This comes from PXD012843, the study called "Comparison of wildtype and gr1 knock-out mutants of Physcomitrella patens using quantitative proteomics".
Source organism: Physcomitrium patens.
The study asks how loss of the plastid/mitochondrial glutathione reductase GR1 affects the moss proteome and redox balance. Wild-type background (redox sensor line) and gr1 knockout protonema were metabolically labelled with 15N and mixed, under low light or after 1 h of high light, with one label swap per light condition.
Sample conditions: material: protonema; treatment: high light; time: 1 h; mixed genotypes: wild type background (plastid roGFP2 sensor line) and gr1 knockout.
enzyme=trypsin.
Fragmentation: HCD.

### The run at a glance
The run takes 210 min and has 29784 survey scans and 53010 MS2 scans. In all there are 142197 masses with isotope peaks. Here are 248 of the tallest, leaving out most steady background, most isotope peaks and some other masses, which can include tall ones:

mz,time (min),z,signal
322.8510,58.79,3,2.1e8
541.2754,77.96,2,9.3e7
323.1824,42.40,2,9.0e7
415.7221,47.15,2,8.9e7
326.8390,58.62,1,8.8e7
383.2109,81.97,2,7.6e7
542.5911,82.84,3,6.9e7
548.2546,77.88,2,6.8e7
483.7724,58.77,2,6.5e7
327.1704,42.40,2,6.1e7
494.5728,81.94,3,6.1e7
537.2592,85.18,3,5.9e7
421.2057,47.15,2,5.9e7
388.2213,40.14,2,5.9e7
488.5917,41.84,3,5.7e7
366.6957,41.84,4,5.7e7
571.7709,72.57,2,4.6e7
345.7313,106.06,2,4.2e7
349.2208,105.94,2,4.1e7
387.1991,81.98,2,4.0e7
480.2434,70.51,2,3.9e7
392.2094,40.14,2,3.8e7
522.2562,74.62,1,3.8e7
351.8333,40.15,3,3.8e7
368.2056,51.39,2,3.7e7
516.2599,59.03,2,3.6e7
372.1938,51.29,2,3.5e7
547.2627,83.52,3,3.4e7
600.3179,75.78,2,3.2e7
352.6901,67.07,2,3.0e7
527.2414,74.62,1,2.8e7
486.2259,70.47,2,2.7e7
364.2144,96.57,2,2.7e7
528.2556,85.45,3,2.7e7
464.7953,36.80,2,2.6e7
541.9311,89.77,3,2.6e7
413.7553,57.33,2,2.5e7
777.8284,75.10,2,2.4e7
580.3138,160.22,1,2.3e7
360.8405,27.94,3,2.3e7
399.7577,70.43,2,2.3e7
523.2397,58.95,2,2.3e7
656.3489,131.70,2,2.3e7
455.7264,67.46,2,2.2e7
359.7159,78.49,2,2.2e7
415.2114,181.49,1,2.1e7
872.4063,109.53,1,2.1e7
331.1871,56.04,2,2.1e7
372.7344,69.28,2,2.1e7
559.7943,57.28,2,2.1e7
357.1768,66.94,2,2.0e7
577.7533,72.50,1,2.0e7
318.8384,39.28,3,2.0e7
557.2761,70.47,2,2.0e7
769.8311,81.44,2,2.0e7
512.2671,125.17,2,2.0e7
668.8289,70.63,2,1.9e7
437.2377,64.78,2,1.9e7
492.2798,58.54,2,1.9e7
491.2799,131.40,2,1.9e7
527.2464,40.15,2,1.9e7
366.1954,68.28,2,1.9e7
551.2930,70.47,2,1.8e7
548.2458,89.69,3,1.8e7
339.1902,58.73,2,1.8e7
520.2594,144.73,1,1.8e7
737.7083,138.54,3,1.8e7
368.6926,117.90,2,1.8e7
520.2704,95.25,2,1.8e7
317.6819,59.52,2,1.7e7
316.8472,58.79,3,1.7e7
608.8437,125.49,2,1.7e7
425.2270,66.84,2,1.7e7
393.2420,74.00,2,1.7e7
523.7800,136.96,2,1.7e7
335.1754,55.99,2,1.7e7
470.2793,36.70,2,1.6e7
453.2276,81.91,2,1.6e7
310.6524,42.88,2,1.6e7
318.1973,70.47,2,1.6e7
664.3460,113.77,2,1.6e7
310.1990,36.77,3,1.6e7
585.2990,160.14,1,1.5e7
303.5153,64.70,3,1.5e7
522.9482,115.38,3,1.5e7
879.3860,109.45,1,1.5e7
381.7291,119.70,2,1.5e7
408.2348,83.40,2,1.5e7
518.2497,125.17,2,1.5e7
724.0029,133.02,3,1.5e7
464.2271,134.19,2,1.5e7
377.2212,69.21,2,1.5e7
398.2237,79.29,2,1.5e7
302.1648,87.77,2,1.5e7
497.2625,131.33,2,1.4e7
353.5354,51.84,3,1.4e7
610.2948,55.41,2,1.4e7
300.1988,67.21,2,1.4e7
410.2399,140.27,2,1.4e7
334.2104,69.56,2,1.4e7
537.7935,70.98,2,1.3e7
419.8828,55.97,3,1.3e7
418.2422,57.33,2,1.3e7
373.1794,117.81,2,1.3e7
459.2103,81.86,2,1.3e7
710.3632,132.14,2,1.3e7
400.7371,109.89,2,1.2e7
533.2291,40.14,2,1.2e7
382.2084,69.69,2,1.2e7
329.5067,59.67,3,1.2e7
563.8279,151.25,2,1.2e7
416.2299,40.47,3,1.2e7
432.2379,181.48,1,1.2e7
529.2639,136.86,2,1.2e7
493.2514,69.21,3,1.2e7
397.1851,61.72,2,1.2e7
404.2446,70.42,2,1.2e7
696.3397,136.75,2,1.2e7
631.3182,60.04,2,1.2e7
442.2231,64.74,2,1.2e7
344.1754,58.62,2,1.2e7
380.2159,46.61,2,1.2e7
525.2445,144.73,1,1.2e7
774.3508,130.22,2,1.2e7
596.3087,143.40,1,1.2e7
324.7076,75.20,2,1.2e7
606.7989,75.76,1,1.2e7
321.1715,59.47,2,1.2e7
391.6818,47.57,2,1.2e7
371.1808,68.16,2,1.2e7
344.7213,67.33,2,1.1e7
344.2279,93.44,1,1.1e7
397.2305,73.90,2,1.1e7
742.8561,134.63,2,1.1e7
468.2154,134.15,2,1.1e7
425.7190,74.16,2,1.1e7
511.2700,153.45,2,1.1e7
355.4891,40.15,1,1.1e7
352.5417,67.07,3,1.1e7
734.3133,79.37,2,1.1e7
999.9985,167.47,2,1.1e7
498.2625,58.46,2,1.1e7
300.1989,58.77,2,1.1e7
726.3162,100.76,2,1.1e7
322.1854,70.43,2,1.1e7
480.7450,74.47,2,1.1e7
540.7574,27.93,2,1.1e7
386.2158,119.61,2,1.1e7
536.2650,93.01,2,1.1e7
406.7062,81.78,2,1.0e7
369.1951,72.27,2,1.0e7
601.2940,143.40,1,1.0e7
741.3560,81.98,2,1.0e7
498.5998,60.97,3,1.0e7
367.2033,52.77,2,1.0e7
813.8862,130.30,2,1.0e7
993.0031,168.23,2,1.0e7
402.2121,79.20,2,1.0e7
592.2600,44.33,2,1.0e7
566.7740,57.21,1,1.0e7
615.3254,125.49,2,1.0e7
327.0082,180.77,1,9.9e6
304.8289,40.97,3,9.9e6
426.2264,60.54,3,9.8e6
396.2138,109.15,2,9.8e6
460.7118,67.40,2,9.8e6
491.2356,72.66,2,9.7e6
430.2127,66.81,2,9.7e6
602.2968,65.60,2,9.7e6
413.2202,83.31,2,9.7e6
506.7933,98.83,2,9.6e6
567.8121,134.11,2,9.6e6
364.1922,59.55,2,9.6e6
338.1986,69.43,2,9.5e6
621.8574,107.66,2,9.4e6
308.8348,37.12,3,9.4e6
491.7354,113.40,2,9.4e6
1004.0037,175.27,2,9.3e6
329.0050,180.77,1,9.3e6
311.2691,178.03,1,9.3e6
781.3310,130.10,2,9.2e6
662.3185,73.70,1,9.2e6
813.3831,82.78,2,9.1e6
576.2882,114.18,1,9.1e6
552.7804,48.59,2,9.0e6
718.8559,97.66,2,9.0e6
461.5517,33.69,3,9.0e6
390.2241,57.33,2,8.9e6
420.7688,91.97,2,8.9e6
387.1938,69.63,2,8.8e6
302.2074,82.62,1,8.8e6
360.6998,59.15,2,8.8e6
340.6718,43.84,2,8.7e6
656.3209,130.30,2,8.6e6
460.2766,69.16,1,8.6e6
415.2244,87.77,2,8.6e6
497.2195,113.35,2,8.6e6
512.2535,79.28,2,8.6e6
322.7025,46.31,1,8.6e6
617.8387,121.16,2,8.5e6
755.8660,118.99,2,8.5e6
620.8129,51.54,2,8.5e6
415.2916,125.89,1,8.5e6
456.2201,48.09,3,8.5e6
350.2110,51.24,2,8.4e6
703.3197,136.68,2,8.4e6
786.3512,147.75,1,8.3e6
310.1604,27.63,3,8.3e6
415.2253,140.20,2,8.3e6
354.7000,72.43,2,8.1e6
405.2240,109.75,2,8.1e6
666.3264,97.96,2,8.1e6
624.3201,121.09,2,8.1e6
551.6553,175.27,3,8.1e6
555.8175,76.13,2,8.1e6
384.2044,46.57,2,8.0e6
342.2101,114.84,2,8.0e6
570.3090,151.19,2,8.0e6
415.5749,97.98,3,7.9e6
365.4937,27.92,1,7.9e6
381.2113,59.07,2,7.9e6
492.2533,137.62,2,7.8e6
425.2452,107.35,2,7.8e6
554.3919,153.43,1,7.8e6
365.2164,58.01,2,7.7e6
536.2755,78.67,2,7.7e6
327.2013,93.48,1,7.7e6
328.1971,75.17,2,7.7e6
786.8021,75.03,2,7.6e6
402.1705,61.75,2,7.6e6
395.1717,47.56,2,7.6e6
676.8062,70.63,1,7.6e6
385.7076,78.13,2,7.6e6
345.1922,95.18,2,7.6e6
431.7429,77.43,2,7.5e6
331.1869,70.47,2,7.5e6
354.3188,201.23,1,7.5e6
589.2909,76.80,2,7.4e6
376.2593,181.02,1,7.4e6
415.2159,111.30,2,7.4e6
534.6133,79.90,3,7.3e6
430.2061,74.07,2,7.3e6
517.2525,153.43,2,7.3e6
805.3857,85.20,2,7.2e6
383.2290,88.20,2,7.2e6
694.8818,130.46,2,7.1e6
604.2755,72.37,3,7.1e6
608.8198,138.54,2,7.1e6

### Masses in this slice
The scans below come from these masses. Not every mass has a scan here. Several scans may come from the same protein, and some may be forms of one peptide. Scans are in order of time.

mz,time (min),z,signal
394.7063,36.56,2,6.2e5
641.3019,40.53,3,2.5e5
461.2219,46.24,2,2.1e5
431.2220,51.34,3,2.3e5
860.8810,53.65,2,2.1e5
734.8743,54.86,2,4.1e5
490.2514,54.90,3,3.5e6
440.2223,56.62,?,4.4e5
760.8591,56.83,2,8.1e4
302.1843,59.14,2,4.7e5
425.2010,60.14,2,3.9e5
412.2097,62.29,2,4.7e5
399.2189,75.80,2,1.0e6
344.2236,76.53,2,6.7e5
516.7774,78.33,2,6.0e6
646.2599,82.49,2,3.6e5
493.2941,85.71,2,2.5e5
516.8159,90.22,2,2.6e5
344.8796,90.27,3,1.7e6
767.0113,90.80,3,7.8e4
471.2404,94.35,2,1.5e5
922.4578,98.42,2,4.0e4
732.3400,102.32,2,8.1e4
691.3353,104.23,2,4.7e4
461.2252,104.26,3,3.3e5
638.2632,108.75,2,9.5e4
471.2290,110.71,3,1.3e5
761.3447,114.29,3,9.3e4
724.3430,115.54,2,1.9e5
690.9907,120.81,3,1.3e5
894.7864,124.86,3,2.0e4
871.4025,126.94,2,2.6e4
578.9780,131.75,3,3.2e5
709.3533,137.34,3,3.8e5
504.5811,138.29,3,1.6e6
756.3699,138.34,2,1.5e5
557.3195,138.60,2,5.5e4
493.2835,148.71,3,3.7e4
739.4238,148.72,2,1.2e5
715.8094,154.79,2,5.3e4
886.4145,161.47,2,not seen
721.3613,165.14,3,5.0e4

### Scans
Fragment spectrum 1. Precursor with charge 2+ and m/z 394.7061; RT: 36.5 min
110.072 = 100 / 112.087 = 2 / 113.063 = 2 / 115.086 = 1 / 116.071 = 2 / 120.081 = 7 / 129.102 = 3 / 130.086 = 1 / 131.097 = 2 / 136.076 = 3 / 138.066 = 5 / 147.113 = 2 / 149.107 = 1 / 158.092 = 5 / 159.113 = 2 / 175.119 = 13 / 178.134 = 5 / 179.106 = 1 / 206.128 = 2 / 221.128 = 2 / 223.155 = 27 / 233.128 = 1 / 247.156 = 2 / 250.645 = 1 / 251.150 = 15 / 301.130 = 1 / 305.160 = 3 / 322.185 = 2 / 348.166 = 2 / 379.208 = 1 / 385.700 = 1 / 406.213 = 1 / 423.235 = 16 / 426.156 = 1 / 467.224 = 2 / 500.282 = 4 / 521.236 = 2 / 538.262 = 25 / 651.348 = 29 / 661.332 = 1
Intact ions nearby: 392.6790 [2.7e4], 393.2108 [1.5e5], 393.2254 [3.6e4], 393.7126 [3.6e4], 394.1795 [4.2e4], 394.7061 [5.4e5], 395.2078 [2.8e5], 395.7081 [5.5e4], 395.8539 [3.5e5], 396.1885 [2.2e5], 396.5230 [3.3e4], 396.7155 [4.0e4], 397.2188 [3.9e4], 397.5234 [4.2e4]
Proposed sequence: HLYGNGK
Probability correct: 35%
Protein: Radical SAM core domain-containing protein (LOC112282451, A9S1C9), if the peptide is right
Assignments: 147.11 y1 | 538.26 y5 | 651.35 y6 | 251.15 b2 | 129.10 y1-H2O | 130.09 y1-NH3 | 521.24 y5-NH3 | 223.16 a2 | 385.70 precursor-H2O^2 | 110.07 imm H | 136.08 imm Y

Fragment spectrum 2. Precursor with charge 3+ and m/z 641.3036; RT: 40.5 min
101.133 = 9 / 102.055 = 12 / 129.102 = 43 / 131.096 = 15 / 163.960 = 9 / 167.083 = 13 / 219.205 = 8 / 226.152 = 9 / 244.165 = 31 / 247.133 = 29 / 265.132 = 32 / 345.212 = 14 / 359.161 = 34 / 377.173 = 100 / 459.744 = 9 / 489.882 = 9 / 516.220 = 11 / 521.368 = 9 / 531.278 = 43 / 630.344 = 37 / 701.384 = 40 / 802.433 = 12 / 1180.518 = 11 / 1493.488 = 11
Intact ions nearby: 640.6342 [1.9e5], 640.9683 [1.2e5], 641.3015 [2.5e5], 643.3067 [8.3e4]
Proposed sequence: AKESGEEGQDSTAVGETPK isolated at M+2
Probability correct: 90%
Protein: Sec-independent protein translocase protein TATA, chloroplastic (LOC112292936, A0A7I4F607)
Assignments: 244.17 y2 | 345.21 y3 | 531.28 y5 | 630.34 y6 | 701.38 y7 | 802.43 y8 | 516.22 b10^2 | 129.10 y1-H2O | 102.06 imm E

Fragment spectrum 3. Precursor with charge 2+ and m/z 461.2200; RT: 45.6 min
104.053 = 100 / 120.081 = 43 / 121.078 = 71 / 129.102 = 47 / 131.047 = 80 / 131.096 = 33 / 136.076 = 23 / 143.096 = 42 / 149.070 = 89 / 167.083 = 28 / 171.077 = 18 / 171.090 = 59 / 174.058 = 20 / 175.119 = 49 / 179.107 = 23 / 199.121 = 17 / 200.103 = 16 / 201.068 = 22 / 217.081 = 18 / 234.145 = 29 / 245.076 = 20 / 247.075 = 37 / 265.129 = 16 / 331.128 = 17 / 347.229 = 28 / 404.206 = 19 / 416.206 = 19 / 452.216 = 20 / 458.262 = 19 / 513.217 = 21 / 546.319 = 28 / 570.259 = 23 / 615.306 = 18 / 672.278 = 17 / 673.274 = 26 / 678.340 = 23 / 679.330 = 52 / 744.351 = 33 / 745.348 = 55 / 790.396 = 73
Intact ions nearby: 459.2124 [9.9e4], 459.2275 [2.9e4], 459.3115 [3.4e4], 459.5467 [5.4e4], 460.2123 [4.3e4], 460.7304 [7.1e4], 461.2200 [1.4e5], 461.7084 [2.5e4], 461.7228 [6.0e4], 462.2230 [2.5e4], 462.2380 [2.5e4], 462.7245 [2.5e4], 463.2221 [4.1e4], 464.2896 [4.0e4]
Proposed sequence: MDEAQLSK
Probability correct: 98%
Protein: STI1 domain-containing protein (LOC112272981, A0A2K1IUK1)
Assignments: 234.15 y2 | 347.23 y3 | 546.32 y5 | 790.40 y7 | 247.08 b2 | 129.10 y1-H2O | 458.26 y4-NH3 | 452.22 precursor-H2O^2 | 104.05 imm M

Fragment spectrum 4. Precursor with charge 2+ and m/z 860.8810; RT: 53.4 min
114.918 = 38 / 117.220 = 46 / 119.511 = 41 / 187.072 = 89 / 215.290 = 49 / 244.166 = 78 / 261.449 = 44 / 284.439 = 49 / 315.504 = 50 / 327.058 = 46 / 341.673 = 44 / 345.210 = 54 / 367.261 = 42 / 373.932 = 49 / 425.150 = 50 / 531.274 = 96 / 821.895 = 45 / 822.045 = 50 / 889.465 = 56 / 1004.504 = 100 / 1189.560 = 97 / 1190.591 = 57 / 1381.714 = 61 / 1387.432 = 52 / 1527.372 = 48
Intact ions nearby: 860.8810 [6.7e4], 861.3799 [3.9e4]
Proposed sequence: ESGEEGQDSTAVGETPK
Probability correct: 90%
Protein: Sec-independent protein translocase protein TATA, chloroplastic (LOC112292936, A0A7I4F607)
Assignments: 244.17 y2 | 345.21 y3 | 531.27 y5 | 889.47 y9 | 1004.50 y10 | 1189.56 y12

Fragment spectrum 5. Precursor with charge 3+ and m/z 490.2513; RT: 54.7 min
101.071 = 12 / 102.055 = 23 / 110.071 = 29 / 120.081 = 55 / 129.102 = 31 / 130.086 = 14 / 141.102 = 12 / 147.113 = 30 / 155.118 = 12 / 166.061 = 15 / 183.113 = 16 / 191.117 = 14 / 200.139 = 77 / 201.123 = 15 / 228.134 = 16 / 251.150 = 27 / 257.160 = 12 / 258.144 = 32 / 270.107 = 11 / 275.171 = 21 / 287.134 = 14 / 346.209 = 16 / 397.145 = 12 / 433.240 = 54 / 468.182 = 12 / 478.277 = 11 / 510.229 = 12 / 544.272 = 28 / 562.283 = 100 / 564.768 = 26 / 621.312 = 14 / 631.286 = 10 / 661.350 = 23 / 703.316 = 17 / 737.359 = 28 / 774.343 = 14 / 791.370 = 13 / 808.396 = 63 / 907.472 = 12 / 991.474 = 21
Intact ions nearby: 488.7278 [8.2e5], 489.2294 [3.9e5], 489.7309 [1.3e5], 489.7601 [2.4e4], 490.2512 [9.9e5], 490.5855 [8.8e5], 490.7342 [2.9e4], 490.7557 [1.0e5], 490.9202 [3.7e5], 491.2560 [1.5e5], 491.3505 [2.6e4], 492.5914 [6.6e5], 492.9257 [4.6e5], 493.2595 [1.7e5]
Proposed sequence: NIIHGSDAVESAQK
Probability correct: 99%
Protein: Nucleoside diphosphate kinase (LOC112279074, A9T4T4)
Assignments: 147.11 y1 | 275.17 y2 | 346.21 y3 | 433.24 y4 | 562.28 y5 | 661.35 y6 | 991.47 y10 | 564.77 y11^2 | 621.31 y12^2 | 228.13 b2 | 478.28 b4 | 737.36 b7 | 808.40 b8 | 907.47 b9 | 129.10 y1-H2O | 130.09 y1-NH3 | 257.16 y2-H2O | 258.14 y2-NH3 | 544.27 y5-H2O | 791.37 b8-NH3 | 200.14 a2 | 251.15 int. IH | 287.13 int. SAQ | 397.15 int. HGSD | 101.07 imm Q | 102.06 imm E | 110.07 imm H

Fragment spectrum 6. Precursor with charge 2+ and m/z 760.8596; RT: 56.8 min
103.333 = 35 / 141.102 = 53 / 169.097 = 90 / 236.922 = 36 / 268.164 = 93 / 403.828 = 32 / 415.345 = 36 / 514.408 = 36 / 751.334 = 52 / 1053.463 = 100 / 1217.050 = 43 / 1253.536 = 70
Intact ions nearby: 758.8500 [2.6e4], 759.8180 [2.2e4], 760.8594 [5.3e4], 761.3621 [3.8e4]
Proposed sequence: APVAESTASDVGDSSK
Probability correct: 60%
Protein: Phosphatidylinositol-3,4,5-trisphosphate 3-phosphatase (LOC112275229, A0A2K1IN17), if the peptide is right
Assignments: 1053.46 y11 | 1253.54 y13 | 169.10 b2 | 268.16 b3 | 141.10 a2

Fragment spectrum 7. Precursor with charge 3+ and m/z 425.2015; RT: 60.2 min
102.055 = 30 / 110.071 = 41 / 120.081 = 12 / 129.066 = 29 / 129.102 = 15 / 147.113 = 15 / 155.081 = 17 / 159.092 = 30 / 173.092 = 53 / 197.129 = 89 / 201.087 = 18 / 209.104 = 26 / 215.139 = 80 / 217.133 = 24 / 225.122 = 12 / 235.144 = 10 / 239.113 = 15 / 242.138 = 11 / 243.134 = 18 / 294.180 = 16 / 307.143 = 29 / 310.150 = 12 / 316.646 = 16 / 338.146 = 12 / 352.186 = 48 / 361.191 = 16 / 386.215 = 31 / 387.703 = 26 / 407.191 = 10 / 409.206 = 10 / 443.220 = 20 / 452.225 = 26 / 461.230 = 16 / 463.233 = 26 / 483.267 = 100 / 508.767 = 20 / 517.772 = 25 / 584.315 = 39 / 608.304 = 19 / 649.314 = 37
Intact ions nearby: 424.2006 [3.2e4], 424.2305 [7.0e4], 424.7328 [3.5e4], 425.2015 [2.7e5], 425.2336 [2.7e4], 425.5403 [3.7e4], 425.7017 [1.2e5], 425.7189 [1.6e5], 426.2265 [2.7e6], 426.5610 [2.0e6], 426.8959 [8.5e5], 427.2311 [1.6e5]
Proposed sequence: unassigned

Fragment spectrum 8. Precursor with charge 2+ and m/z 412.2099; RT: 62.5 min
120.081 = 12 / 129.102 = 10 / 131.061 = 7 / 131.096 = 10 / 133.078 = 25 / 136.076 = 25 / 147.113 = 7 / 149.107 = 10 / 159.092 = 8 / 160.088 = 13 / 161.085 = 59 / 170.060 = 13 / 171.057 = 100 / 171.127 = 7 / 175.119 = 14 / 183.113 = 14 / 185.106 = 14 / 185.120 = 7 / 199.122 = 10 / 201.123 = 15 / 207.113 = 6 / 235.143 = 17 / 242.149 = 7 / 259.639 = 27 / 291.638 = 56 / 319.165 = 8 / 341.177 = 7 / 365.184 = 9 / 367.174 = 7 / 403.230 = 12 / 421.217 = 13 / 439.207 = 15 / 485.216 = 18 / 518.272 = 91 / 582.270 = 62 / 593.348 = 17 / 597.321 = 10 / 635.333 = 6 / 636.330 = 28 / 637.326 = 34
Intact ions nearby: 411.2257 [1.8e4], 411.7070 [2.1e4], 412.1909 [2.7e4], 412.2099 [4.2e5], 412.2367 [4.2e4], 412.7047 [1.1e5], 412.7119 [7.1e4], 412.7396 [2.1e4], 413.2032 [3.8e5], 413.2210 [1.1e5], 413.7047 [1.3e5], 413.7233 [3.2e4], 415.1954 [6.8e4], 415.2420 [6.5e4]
Proposed sequence: AGLPYM[Oxidation]R
Probability correct: 85%
Protein: ATP-grasp domain-containing protein (PHYPA_028352, A0A2K1IK56)
Assignments: 175.12 y1 | 485.22 y3 | 582.27 y4 | 291.64 y4^2 | 242.15 b3 | 421.22 y3-CH4SO | 518.27 y4-CH4SO | 259.64 y4-CH4SO^2 | 136.08 imm Y

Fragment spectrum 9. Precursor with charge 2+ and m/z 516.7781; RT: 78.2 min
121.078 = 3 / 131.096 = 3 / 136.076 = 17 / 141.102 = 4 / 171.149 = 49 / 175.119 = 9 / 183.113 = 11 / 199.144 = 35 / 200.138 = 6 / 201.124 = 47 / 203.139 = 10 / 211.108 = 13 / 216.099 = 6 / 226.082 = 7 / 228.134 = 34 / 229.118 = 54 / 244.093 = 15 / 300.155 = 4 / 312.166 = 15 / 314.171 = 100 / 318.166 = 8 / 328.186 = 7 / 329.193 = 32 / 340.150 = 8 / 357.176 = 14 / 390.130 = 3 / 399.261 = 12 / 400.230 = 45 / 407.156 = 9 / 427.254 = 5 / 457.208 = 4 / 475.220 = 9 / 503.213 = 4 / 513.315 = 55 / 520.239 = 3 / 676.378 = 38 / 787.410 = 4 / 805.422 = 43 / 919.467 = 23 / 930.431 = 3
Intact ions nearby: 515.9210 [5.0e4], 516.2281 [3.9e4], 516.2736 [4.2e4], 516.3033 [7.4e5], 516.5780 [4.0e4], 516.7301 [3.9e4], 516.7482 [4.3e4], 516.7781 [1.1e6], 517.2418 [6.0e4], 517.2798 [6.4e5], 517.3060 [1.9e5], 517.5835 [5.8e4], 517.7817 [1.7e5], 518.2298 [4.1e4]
Proposed sequence: INEYLAPGR
Probability correct: 99%
Protein: ATP-grasp domain-containing protein (PHYPA_028352, A0A2K1IK56)
Assignments: 175.12 y1 | 329.19 y3 | 400.23 y4 | 513.32 y5 | 676.38 y6 | 805.42 y7 | 919.47 y8 | 228.13 b2 | 357.18 b3 | 520.24 b4 | 312.17 y3-NH3 | 787.41 y7-H2O | 211.11 b2-NH3 | 340.15 b3-NH3 | 503.21 b4-NH3 | 200.14 a2 | 216.10 int. NE-CO | 226.08 int. NE-H2O | 244.09 int. NE | 407.16 int. NEY | 136.08 imm Y

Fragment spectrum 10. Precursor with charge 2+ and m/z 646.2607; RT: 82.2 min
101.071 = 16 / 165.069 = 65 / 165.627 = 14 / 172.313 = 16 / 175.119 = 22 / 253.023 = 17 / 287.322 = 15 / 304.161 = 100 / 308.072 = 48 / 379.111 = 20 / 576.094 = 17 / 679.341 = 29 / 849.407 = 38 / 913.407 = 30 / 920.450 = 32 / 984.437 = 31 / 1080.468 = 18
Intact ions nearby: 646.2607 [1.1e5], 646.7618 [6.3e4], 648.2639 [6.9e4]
Proposed sequence: M[Oxidation]C[Carbamidomethyl]ASM[Oxidation]FIDER
Probability correct: 99%
Protein: ATP-grasp domain-containing protein (PHYPA_028352, A0A2K1IK56)
Assignments: 175.12 y1 | 304.16 y2 | 679.34 y5 | 913.41 y7 | 984.44 y8 | 308.07 b2 | 379.11 b3 | 849.41 y7-CH4SO | 920.45 y8-CH4SO

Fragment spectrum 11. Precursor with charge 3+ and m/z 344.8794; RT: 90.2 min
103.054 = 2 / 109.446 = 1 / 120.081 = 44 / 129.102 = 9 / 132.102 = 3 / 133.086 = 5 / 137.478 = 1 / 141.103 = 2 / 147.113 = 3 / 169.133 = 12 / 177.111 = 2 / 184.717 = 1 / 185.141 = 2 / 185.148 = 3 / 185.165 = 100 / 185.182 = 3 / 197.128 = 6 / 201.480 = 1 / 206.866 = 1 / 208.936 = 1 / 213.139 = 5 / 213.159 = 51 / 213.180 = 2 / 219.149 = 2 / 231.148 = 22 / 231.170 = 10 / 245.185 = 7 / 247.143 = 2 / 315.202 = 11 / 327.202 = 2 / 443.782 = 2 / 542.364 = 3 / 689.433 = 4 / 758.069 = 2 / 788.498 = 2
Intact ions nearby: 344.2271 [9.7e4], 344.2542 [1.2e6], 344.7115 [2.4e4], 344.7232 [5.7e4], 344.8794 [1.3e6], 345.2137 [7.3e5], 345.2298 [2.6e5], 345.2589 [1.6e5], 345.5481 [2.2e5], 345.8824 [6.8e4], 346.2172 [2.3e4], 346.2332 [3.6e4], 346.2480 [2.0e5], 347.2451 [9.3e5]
Proposed sequence: FPVFVKPAK
Probability correct: 98%
Protein: ATP-grasp domain-containing protein (PHYPA_028352, A0A2K1IK56)
Assignments: 147.11 y1 | 315.20 y3 | 542.36 y5 | 689.43 y6 | 788.50 y7 | 129.10 y1-H2O | 120.08 imm F

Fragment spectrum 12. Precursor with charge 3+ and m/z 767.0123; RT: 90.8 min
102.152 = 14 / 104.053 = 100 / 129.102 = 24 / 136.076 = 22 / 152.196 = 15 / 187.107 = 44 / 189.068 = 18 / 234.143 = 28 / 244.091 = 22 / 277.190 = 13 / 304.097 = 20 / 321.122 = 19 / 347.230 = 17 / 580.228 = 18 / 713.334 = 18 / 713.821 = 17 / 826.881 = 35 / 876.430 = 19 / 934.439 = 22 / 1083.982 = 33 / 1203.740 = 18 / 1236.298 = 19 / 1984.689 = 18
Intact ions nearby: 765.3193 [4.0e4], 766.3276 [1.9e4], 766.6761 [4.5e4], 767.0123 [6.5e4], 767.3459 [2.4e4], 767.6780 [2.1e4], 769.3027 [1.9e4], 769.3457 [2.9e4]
Proposed sequence: MGDQDVEVTEEKM[Oxidation]DEAQLSK isolated at M+1
Probability correct: 90%
Protein: STI1 domain-containing protein (LOC112272981, A0A2K1IUK1)
Assignments: 234.14 y2 | 347.23 y3 | 826.88 y14^2 | 876.43 y15^2 | 1083.98 y19^2 | 189.07 b2 | 304.10 b3 | 129.10 y1-H2O | 244.09 int. DQ | 104.05 imm M

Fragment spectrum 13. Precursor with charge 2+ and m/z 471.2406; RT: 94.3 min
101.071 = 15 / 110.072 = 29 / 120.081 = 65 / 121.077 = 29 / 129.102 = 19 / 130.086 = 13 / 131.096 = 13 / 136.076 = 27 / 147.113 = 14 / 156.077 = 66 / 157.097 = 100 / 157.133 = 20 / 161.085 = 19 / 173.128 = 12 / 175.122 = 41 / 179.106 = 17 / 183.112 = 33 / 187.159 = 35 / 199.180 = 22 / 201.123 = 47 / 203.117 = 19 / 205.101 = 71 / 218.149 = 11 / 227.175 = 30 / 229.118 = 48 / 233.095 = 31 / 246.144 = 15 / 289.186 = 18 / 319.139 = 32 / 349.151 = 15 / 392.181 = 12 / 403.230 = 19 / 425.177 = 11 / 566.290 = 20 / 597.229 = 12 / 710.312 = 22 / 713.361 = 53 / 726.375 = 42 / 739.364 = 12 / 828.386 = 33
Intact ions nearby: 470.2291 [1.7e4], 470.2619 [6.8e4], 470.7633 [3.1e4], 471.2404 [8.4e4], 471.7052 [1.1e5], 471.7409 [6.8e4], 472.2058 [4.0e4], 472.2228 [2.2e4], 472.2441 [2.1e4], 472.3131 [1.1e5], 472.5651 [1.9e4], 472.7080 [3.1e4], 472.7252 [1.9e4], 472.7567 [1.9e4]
Proposed sequence: LDFYNAAK
Probability correct: 99%
Protein: ATP-grasp domain-containing protein (PHYPA_028352, A0A2K1IK56)
Assignments: 147.11 y1 | 218.15 y2 | 289.19 y3 | 403.23 y4 | 566.29 y5 | 713.36 y6 | 828.39 y7 | 229.12 b2 | 129.10 y1-H2O | 130.09 y1-NH3 | 201.12 a2 | 349.15 int. YNA | 120.08 imm F | 136.08 imm Y

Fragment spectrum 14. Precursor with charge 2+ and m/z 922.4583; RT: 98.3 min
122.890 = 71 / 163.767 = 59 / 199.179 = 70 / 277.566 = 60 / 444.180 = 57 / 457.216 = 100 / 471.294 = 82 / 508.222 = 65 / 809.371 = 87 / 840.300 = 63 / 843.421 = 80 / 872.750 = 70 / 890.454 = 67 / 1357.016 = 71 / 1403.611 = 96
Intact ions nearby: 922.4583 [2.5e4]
Proposed sequence: ILGGVGGQSC[Carbamidomethyl]AGEEGPAGVK isolated at M+1
Probability correct: 60%
Protein: Carbohydrate-binding-like fold protein (LOC112291200, A0A2K1JJD6), if the peptide is right
Assignments: 471.29 y5 | 843.42 y9 | 1403.61 y15 | 199.18 a2

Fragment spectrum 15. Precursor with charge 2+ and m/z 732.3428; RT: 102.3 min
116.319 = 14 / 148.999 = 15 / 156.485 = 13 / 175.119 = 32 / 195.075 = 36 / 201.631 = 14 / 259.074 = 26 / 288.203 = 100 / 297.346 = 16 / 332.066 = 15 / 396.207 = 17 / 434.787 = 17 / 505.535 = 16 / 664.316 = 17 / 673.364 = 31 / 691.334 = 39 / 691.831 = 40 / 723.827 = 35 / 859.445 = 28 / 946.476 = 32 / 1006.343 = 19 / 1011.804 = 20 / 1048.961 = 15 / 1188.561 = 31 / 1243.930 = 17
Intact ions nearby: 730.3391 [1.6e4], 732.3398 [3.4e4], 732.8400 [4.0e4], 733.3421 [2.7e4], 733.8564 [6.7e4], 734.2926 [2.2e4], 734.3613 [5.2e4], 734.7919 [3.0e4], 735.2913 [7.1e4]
Proposed sequence: QM[Oxidation]AGNSWGNVDIR
Probability correct: 99%
Protein: ATP-grasp domain-containing protein (PHYPA_028352, A0A2K1IK56)
Assignments: 175.12 y1 | 288.20 y2 | 673.36 y6 | 859.45 y7 | 946.48 y8 | 259.07 b2-NH3 | 723.83 precursor-NH3^2

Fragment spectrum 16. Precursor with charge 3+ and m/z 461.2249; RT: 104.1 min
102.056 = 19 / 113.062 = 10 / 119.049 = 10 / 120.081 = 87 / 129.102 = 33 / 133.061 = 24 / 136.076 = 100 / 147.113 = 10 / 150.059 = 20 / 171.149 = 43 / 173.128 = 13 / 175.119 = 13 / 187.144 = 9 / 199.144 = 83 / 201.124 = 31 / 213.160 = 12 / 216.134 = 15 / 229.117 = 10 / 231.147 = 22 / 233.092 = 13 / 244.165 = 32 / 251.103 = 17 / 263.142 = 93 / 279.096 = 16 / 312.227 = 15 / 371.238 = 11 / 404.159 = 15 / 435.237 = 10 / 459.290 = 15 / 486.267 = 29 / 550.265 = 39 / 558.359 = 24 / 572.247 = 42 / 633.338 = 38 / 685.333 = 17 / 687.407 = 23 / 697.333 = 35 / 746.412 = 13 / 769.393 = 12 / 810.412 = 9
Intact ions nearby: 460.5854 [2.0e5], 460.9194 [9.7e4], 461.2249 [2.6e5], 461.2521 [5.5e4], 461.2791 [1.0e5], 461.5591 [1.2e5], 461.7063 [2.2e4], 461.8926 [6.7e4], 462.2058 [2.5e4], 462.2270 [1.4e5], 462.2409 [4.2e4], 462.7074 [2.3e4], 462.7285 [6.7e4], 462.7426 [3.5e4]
Proposed sequence: C[Carbamidomethyl]KDPALFDM[Oxidation]LR
Probability correct: 99%
Protein: ATP-grasp domain-containing protein (PHYPA_028352, A0A2K1IK56)
Assignments: 175.12 y1 | 435.24 y3 | 550.27 y4 | 697.33 y5 | 810.41 y6 | 404.16 b3 | 572.25 b5 | 685.33 b6 | 371.24 y3-CH4SO | 486.27 y4-CH4SO | 633.34 y5-CH4SO | 746.41 y6-CH4SO | 120.08 imm F

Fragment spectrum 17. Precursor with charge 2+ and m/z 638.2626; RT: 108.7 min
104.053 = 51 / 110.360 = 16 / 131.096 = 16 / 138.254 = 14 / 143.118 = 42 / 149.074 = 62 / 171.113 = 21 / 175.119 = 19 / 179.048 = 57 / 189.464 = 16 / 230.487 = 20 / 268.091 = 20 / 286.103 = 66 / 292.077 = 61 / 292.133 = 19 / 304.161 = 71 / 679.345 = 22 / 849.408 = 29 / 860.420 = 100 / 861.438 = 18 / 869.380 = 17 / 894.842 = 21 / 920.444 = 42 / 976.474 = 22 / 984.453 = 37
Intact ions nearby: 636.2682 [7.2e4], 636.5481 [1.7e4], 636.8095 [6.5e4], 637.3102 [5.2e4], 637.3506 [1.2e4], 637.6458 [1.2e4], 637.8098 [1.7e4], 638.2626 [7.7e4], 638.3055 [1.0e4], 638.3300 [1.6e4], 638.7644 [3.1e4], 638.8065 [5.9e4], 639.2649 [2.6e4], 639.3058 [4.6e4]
Against scan 10, the neutral mass is about 16.00 Da lighter. The peaks in common include that scan's y1, y2, y5 and y8. Moved by the same mass: that scan's b2 to 292.08.
Proposed sequence: MC[Carbamidomethyl]ASM[Oxidation]FIDER
Probability correct: 90%
Protein: ATP-grasp domain-containing protein (PHYPA_028352, A0A2K1IK56)
Assignments: 175.12 y1 | 304.16 y2 | 679.35 y5 | 984.45 y8 | 292.08 b2 | 849.41 y7-CH4SO | 920.44 y8-CH4SO | 104.05 imm M

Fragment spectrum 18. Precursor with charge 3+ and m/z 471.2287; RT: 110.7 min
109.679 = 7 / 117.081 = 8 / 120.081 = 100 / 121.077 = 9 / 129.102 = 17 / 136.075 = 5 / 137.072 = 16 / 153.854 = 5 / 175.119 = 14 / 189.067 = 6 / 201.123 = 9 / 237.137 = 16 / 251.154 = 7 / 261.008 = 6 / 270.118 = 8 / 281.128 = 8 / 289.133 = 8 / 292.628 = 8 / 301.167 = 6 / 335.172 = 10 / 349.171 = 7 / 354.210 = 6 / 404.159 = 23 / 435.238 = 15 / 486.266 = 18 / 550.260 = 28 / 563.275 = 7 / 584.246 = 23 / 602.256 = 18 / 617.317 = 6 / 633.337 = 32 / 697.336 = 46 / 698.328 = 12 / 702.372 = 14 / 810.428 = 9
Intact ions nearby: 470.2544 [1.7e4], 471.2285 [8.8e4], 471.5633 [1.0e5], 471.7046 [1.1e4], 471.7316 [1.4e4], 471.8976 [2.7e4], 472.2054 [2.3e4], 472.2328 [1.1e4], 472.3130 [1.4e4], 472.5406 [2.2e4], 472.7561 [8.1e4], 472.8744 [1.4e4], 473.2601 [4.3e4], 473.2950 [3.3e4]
Proposed sequence: C[Carbamidomethyl]KDPTLFDM[Oxidation]LR
Probability correct: 99%
Protein: a variant or close relative of ATP-grasp domain-containing protein (PHYPA_028352, A0A2K1IK56)
Assignments: 175.12 y1 | 435.24 y3 | 550.26 y4 | 697.34 y5 | 349.17 y5^2 | 810.43 y6 | 289.13 b2 | 404.16 b3 | 602.26 b5 | 486.27 y4-CH4SO | 633.34 y5-CH4SO | 617.32 y10-H2O^2 | 584.25 b5-H2O | 292.63 b5-H2O^2 | 698.33 b6-NH3 | 120.08 imm F

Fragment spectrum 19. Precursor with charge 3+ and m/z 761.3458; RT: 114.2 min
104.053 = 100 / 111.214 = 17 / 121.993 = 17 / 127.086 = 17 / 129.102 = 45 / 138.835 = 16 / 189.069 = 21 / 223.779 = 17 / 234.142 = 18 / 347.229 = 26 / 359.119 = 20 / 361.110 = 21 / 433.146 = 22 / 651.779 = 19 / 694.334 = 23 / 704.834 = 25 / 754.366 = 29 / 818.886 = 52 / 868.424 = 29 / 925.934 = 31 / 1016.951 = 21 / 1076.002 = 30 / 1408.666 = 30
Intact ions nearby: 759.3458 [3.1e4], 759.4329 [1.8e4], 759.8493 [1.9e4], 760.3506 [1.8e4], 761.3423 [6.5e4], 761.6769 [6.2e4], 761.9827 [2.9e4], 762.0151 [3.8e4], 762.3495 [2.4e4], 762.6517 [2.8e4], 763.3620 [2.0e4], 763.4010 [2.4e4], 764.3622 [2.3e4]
Proposed sequence: MGDQDVEVTEEKMDEAQLSK
Probability correct: 90%
Protein: STI1 domain-containing protein (LOC112272981, A0A2K1IUK1)
Assignments: 234.14 y2 | 347.23 y3 | 1408.67 y12 | 704.83 y12^2 | 754.37 y13^2 | 818.89 y14^2 | 868.42 y15^2 | 925.93 y16^2 | 1076.00 y19^2 | 189.07 b2 | 129.10 y1-H2O | 359.12 int. DQD | 104.05 imm M

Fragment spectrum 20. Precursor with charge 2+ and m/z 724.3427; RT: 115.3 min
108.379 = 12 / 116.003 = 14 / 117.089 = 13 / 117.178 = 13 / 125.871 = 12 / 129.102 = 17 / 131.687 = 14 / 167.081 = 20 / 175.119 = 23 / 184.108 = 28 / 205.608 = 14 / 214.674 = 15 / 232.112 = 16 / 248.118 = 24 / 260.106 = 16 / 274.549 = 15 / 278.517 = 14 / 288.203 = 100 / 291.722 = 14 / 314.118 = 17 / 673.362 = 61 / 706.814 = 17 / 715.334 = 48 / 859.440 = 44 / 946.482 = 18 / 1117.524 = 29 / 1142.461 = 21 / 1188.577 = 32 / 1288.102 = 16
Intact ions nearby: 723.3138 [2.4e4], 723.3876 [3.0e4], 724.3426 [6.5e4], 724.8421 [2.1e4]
Against scan 15, the neutral mass is about 16.00 Da lighter. The peaks in common include scan 15's y1, y2, y6 and y7.
Proposed sequence: QMAGNSWGNVDIR
Probability correct: 99%
Protein: ATP-grasp domain-containing protein (PHYPA_028352, A0A2K1IK56)
Assignments: 175.12 y1 | 288.20 y2 | 673.36 y6 | 859.44 y7 | 1188.58 y11 | 260.11 b2 | 314.12 b3-NH3 | 1142.46 b11-H2O | 232.11 a2 | 715.33 precursor-H2O^2

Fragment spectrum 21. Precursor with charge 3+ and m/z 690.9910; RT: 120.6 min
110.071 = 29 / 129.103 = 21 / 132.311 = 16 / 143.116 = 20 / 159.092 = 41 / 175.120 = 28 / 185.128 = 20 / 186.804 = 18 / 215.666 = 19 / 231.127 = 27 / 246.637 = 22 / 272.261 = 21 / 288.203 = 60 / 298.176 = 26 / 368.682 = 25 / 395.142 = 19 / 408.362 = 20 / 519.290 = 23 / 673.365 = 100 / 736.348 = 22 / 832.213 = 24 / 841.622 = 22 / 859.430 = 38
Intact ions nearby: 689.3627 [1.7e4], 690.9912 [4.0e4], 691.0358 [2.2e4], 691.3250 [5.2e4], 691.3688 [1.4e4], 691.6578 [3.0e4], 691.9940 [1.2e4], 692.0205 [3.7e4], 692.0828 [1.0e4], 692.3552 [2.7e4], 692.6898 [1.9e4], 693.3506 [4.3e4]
Compared with scan 15, this peptide measures about 607.28 Da heavier. Shared peaks include that scan's y1, y2, y6 and y7.
Proposed sequence: AWHVNQM[Oxidation]AGNSWGNVDIR
Probability correct: 90%
Protein: ATP-grasp domain-containing protein (PHYPA_028352, A0A2K1IK56)
Assignments: 175.12 y1 | 288.20 y2 | 673.37 y6 | 859.43 y7 | 736.35 b6 | 368.68 b6^2 | 110.07 imm H | 159.09 imm W

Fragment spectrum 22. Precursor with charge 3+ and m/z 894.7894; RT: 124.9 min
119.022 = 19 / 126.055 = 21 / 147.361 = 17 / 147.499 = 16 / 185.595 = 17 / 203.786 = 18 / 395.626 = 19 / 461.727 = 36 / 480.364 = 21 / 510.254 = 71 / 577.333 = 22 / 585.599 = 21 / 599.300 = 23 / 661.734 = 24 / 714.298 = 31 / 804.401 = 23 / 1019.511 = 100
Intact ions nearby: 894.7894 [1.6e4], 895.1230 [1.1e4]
Proposed sequence: VTPPPVSVPAQSSQDATPPPEPEEPK isolated at M+1
Probability correct: 60%
Protein: Uncharacterized protein (LOC112288012, A9TJK2), if the peptide is right
Assignments: 599.30 y5 | 461.73 y8^2 | 1019.51 y9 | 510.25 y9^2 | 577.33 int. PPPVSV

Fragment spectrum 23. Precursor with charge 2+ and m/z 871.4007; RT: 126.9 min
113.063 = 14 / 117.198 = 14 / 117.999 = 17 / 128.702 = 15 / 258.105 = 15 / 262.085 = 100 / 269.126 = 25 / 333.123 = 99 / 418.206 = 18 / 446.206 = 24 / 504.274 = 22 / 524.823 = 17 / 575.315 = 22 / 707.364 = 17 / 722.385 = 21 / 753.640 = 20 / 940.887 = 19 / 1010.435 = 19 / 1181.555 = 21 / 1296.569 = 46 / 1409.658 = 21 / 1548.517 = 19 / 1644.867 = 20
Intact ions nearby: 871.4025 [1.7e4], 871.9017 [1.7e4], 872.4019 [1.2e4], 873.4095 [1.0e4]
Proposed sequence: M[Oxidation]NAIDEAC[Carbamidomethyl]VFAGTAQK
Probability correct: 90%
Protein: X8 domain-containing protein (LOC112272767, A0A2K1IY61)
Assignments: 504.27 y5 | 575.32 y6 | 722.39 y7 | 1181.56 y11 | 1296.57 y12 | 1409.66 y13 | 262.09 b2 | 333.12 b3 | 446.21 b4 | 269.13 b3-CH4SO

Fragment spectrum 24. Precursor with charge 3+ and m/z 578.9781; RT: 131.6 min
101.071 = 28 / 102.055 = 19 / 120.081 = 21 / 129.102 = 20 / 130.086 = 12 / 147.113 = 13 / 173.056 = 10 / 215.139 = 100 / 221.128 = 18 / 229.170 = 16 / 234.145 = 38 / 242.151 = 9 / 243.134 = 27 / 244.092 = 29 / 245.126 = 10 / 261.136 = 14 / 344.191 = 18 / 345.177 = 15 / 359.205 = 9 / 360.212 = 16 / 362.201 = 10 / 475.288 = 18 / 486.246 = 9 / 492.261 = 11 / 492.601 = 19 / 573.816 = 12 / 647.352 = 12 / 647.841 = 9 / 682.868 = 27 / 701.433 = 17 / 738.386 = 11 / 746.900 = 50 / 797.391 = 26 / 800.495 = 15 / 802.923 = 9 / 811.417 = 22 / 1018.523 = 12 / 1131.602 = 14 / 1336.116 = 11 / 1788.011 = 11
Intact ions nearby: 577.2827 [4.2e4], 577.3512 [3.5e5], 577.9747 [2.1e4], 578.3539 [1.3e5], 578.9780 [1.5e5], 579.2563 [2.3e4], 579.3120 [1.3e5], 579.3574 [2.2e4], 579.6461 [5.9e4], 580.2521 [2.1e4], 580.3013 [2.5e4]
Proposed sequence: LEQAFRPFGDVIQSK
Probability correct: 99%
Protein: RRM domain-containing protein (LOC112284810, A0A2K1KA61)
Assignments: 147.11 y1 | 234.15 y2 | 362.20 y3 | 475.29 y4 | 573.82 y10^2 | 647.35 y11^2 | 682.87 y12^2 | 746.90 y13^2 | 811.42 y14^2 | 243.13 b2 | 129.10 y1-H2O | 130.09 y1-NH3 | 344.19 y3-H2O | 345.18 y3-NH3 | 738.39 y13-NH3^2 | 215.14 a2 | 173.06 int. GD | 242.15 int. IQ | 245.13 int. PF | 101.07 imm Q | 102.06 imm E | 120.08 imm F

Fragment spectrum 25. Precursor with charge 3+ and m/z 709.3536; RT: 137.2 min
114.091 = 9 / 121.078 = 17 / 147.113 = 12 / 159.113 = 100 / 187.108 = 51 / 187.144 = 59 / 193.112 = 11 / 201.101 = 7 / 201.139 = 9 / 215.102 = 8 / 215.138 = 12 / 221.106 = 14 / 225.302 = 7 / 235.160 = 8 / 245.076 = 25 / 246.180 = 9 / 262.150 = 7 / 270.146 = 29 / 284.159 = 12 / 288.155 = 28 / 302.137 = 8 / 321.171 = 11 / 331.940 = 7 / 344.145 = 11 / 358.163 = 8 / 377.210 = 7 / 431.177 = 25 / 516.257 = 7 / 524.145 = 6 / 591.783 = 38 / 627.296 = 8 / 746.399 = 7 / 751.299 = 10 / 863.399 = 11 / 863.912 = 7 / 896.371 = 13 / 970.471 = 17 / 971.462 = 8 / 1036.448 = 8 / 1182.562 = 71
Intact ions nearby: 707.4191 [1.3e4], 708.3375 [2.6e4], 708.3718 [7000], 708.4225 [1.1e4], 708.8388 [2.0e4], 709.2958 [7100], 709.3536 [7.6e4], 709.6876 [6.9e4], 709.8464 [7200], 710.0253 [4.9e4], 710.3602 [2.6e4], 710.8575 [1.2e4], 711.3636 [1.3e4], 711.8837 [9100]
Proposed sequence: SVTISVDEIPDSHNEAWVK
Probability correct: 90%
Protein: a variant or close relative of ATP-grasp domain-containing protein (PHYPA_028352, A0A2K1IK56)
Assignments: 147.11 y1 | 246.18 y2 | 970.47 y8 | 1182.56 y10 | 591.78 y10^2 | 863.40 y15^2 | 187.11 b2 | 288.16 b3 | 270.15 b3-H2O | 159.11 a2 | 187.14 int. TI-CO | 215.10 int. VD | 215.14 int. TI | 245.08 int. DE | 302.14 int. SVD | 344.15 int. VDE | 358.16 int. DEI | 431.18 int. SVDE

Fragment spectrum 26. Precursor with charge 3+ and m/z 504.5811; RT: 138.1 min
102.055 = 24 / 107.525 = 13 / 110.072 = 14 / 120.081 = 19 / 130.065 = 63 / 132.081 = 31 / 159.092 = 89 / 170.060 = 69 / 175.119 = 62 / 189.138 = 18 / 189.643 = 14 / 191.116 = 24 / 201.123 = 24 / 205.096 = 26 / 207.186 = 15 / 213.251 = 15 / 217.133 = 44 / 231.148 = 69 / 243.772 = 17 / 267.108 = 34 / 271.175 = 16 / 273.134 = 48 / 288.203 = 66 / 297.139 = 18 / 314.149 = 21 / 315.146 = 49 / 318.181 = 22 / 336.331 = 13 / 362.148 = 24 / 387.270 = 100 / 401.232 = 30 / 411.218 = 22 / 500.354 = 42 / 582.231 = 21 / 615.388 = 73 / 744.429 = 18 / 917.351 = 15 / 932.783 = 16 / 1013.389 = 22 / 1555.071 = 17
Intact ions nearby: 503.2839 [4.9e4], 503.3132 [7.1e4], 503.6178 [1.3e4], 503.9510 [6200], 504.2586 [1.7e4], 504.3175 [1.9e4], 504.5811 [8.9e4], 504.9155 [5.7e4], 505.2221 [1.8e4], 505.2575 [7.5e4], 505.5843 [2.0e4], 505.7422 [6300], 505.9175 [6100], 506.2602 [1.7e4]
Proposed sequence: WEHEWEDIVIR
Probability correct: 99%
Protein: ATP-grasp domain-containing protein (PHYPA_028352, A0A2K1IK56)
Assignments: 175.12 y1 | 288.20 y2 | 387.27 y3 | 500.35 y4 | 615.39 y5 | 744.43 y6 | 582.23 b4 | 271.18 y2-NH3 | 102.06 imm E | 110.07 imm H | 159.09 imm W

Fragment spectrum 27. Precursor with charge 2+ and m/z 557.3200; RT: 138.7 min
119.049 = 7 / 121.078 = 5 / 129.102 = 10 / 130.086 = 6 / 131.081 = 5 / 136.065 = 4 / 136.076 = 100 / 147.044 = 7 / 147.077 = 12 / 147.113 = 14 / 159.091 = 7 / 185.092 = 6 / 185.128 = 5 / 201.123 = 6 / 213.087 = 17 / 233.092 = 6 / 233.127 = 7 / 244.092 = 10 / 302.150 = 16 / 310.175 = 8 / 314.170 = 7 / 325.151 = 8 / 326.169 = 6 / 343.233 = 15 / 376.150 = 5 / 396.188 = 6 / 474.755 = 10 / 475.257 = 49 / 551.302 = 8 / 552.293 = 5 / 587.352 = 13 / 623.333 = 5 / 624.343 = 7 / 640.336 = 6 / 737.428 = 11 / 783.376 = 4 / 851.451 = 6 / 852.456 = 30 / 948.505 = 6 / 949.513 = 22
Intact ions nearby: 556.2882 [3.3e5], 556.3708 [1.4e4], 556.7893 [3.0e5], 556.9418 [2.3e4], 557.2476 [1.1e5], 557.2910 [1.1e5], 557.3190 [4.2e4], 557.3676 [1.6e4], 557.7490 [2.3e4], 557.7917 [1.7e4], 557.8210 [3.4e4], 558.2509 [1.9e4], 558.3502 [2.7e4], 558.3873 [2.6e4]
Proposed sequence: ENVAIPFPVK
Probability correct: 90%
Protein: protein disulfide-isomerase (LOC112283920, A9SGQ1)
Assignments: 147.11 y1 | 343.23 y3 | 587.35 y5 | 244.09 b2 | 129.10 y1-H2O | 130.09 y1-NH3 | 325.15 b3-H2O | 396.19 b4-H2O | 949.51 b9-H2O

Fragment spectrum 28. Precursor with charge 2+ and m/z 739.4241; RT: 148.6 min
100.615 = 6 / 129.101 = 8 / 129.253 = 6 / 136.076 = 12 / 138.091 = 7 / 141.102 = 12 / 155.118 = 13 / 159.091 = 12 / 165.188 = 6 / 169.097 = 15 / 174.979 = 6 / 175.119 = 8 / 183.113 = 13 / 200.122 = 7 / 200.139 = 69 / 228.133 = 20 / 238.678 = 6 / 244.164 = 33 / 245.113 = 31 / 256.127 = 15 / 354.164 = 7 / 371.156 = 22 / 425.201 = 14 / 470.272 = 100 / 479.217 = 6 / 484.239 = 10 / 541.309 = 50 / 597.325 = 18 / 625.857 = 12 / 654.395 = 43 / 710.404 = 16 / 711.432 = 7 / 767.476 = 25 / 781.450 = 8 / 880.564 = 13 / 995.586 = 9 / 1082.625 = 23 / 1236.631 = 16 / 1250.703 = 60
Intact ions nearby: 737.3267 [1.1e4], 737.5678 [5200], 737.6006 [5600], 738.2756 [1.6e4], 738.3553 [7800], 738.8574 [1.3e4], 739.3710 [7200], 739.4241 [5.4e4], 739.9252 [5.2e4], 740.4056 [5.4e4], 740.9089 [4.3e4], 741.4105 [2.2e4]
Proposed sequence: NLPASDLLLAPPTR
Probability correct: 99%
Protein: NAD(P)-binding domain-containing protein (LOC112276227, A0A2K1IJK8)
Assignments: 175.12 y1 | 470.27 y4 | 541.31 y5 | 654.40 y6 | 767.48 y7 | 880.56 y8 | 995.59 y9 | 1082.63 y10 | 1250.70 y12 | 625.86 y12^2 | 228.13 b2 | 200.14 a2 | 141.10 int. PA-CO | 169.10 int. PA | 256.13 int. PAS | 371.16 int. PASD | 484.24 int. PASDL | 597.33 int. PASDLL

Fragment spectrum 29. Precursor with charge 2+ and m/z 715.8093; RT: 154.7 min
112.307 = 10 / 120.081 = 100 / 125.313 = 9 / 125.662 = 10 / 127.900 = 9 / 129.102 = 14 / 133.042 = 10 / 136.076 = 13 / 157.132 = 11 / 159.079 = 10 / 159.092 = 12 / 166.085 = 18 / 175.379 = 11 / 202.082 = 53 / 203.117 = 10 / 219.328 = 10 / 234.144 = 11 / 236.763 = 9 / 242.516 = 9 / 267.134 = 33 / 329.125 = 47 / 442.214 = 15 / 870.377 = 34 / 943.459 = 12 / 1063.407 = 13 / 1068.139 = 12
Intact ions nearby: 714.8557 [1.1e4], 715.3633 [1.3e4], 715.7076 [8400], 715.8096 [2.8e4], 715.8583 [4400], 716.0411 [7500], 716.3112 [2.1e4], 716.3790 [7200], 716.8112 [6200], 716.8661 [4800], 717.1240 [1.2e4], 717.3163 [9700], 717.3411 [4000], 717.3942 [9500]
Proposed sequence: C[Carbamidomethyl]PAINAGADFM[Oxidation]TF
Probability correct: 85%
Protein: ATP-grasp domain-containing protein (PHYPA_028352, A0A2K1IK56)
Assignments: 166.09 y1 | 267.13 y2 | 329.13 b3 | 442.21 b4 | 870.38 b9 | 133.04 a1 | 120.08 imm F

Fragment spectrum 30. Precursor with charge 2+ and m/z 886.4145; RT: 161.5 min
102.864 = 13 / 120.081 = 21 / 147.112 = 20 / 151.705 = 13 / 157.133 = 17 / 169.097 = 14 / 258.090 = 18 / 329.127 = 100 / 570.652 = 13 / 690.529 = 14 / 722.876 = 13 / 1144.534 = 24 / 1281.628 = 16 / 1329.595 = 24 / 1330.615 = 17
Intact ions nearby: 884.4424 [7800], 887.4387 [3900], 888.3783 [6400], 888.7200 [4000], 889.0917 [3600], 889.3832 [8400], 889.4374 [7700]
Proposed sequence: C[Carbamidomethyl]PAINAGADFMTFDIK isolated at M+1
Probability correct: 85%
Protein: ATP-grasp domain-containing protein (PHYPA_028352, A0A2K1IK56)
Assignments: 147.11 y1 | 1144.53 y10 | 1329.60 y12 | 258.09 b2 | 329.13 b3 | 169.10 int. PA | 120.08 imm F

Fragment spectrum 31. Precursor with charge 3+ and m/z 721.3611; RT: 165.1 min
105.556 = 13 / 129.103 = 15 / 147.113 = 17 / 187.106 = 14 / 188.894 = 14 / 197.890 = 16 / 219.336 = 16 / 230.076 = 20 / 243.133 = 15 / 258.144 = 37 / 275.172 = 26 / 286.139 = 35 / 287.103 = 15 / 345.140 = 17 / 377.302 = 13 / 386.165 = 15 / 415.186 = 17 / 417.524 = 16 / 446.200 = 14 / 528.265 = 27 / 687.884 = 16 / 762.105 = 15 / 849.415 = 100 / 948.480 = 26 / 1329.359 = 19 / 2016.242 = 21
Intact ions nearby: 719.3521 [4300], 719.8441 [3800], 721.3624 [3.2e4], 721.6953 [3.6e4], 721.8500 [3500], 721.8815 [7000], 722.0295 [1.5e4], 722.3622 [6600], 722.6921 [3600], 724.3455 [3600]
Proposed sequence: DGIELSTIVGNDVSEQMVQK
Probability correct: 90%
Protein: a variant or close relative of ATP-grasp domain-containing protein (PHYPA_028352, A0A2K1IK56)
Assignments: 147.11 y1 | 275.17 y2 | 849.42 y7 | 948.48 y8 | 286.14 b3 | 415.19 b4 | 528.27 b5 | 129.10 y1-H2O | 258.14 a3 | 187.11 int. VS | 230.08 int. ND | 243.13 int. IE | 345.14 int. SEQ | 386.17 int. VGND

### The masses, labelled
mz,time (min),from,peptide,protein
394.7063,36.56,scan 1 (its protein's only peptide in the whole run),HLYGNGK (only a guess),"Radical SAM core domain-containing protein (A9S1C9), if the peptide is right (rests on one peptide)"
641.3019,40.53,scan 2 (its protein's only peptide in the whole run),AKESGEEGQDSTAVGETPK isolated at M+2,"Sec-independent protein translocase protein TATA, chloroplastic (A0A7I4F607) (rests on one peptide)"
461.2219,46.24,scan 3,MDEAQLSK,STI1 domain-containing protein (A0A2K1IUK1)
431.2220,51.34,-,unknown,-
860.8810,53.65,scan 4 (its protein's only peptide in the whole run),ESGEEGQDSTAVGETPK,"Sec-independent protein translocase protein TATA, chloroplastic (A0A7I4F607) (rests on one peptide)"
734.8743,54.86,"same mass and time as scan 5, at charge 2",NIIHGSDAVESAQK,Nucleoside diphosphate kinase (A9T4T4)
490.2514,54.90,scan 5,NIIHGSDAVESAQK,Nucleoside diphosphate kinase (A9T4T4)
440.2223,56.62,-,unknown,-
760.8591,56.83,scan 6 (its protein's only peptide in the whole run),APVAESTASDVGDSSK (uncertain),"Phosphatidylinositol-3,4,5-trisphosphate 3-phosphatase (A0A2K1IN17), if the peptide is right (rests on one peptide)"
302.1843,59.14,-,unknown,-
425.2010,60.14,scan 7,unknown,-
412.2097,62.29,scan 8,AGLPYM[Oxidation]R,ATP-grasp domain-containing protein (A0A2K1IK56)
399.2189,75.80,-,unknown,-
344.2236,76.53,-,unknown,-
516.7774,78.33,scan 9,INEYLAPGR,ATP-grasp domain-containing protein (A0A2K1IK56)
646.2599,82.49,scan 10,M[Oxidation]C[Carbamidomethyl]ASM[Oxidation]FIDER,ATP-grasp domain-containing protein (A0A2K1IK56)
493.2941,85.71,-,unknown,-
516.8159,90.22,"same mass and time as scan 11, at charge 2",FPVFVKPAK,ATP-grasp domain-containing protein (A0A2K1IK56)
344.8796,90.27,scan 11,FPVFVKPAK,ATP-grasp domain-containing protein (A0A2K1IK56)
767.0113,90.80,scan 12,MGDQDVEVTEEKM[Oxidation]DEAQLSK isolated at M+1,STI1 domain-containing protein (A0A2K1IUK1)
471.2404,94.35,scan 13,LDFYNAAK,ATP-grasp domain-containing protein (A0A2K1IK56)
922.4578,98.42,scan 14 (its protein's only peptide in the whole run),ILGGVGGQSC[Carbamidomethyl]AGEEGPAGVK isolated at M+1 (uncertain),"Carbohydrate-binding-like fold protein (A0A2K1JJD6), if the peptide is right (rests on one peptide)"
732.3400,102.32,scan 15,QM[Oxidation]AGNSWGNVDIR,ATP-grasp domain-containing protein (A0A2K1IK56)
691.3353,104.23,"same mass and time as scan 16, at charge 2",C[Carbamidomethyl]KDPALFDM[Oxidation]LR,ATP-grasp domain-containing protein (A0A2K1IK56)
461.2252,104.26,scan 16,C[Carbamidomethyl]KDPALFDM[Oxidation]LR,ATP-grasp domain-containing protein (A0A2K1IK56)
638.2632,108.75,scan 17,MC[Carbamidomethyl]ASM[Oxidation]FIDER,ATP-grasp domain-containing protein (A0A2K1IK56)
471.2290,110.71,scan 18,C[Carbamidomethyl]KDPTLFDM[Oxidation]LR,a variant or close relative of ATP-grasp domain-containing protein (A0A2K1IK56)
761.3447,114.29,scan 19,MGDQDVEVTEEKMDEAQLSK,STI1 domain-containing protein (A0A2K1IUK1)
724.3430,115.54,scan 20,QMAGNSWGNVDIR,ATP-grasp domain-containing protein (A0A2K1IK56)
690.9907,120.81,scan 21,AWHVNQM[Oxidation]AGNSWGNVDIR,ATP-grasp domain-containing protein (A0A2K1IK56)
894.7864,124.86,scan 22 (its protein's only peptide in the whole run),VTPPPVSVPAQSSQDATPPPEPEEPK isolated at M+1 (uncertain),"Uncharacterized protein (A9TJK2), if the peptide is right (rests on one peptide)"
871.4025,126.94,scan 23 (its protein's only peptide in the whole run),M[Oxidation]NAIDEAC[Carbamidomethyl]VFAGTAQK,X8 domain-containing protein (A0A2K1IY61) (rests on one peptide)
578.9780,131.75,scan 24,LEQAFRPFGDVIQSK,RRM domain-containing protein (A0A2K1KA61)
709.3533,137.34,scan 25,SVTISVDEIPDSHNEAWVK,a variant or close relative of ATP-grasp domain-containing protein (A0A2K1IK56)
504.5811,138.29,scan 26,WEHEWEDIVIR,ATP-grasp domain-containing protein (A0A2K1IK56)
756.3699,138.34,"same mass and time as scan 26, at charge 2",WEHEWEDIVIR,ATP-grasp domain-containing protein (A0A2K1IK56)
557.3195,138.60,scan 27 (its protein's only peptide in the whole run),ENVAIPFPVK,protein disulfide-isomerase (A9SGQ1) (rests on one peptide)
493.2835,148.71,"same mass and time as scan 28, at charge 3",NLPASDLLLAPPTR,NAD(P)-binding domain-containing protein (A0A2K1IJK8)
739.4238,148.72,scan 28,NLPASDLLLAPPTR,NAD(P)-binding domain-containing protein (A0A2K1IJK8)
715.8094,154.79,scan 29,C[Carbamidomethyl]PAINAGADFM[Oxidation]TF,ATP-grasp domain-containing protein (A0A2K1IK56)
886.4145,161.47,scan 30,C[Carbamidomethyl]PAINAGADFMTFDIK isolated at M+1,ATP-grasp domain-containing protein (A0A2K1IK56)
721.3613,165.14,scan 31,DGIELSTIVGNDVSEQMVQK,a variant or close relative of ATP-grasp domain-containing protein (A0A2K1IK56)

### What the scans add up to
- Scans 2 and 4: 2 peptides of Sec-independent protein translocase protein TATA, chloroplastic (LOC112292936, A0A7I4F607). These scans cover residues 186-204 of its 221 residues.
- Scans 3, 12 and 19: 2 peptides of STI1 domain-containing protein (LOC112272981, A0A2K1IUK1). These scans cover residues 122-141 of its 433 residues.
- Scans 8, 9, 10, 11, 13, 15, 16, 17, 18, 20, 21, 25, 26, 29, 30 and 31: 14 peptides of ATP-grasp domain-containing protein (PHYPA_028352, A0A2K1IK56) or of its close relatives.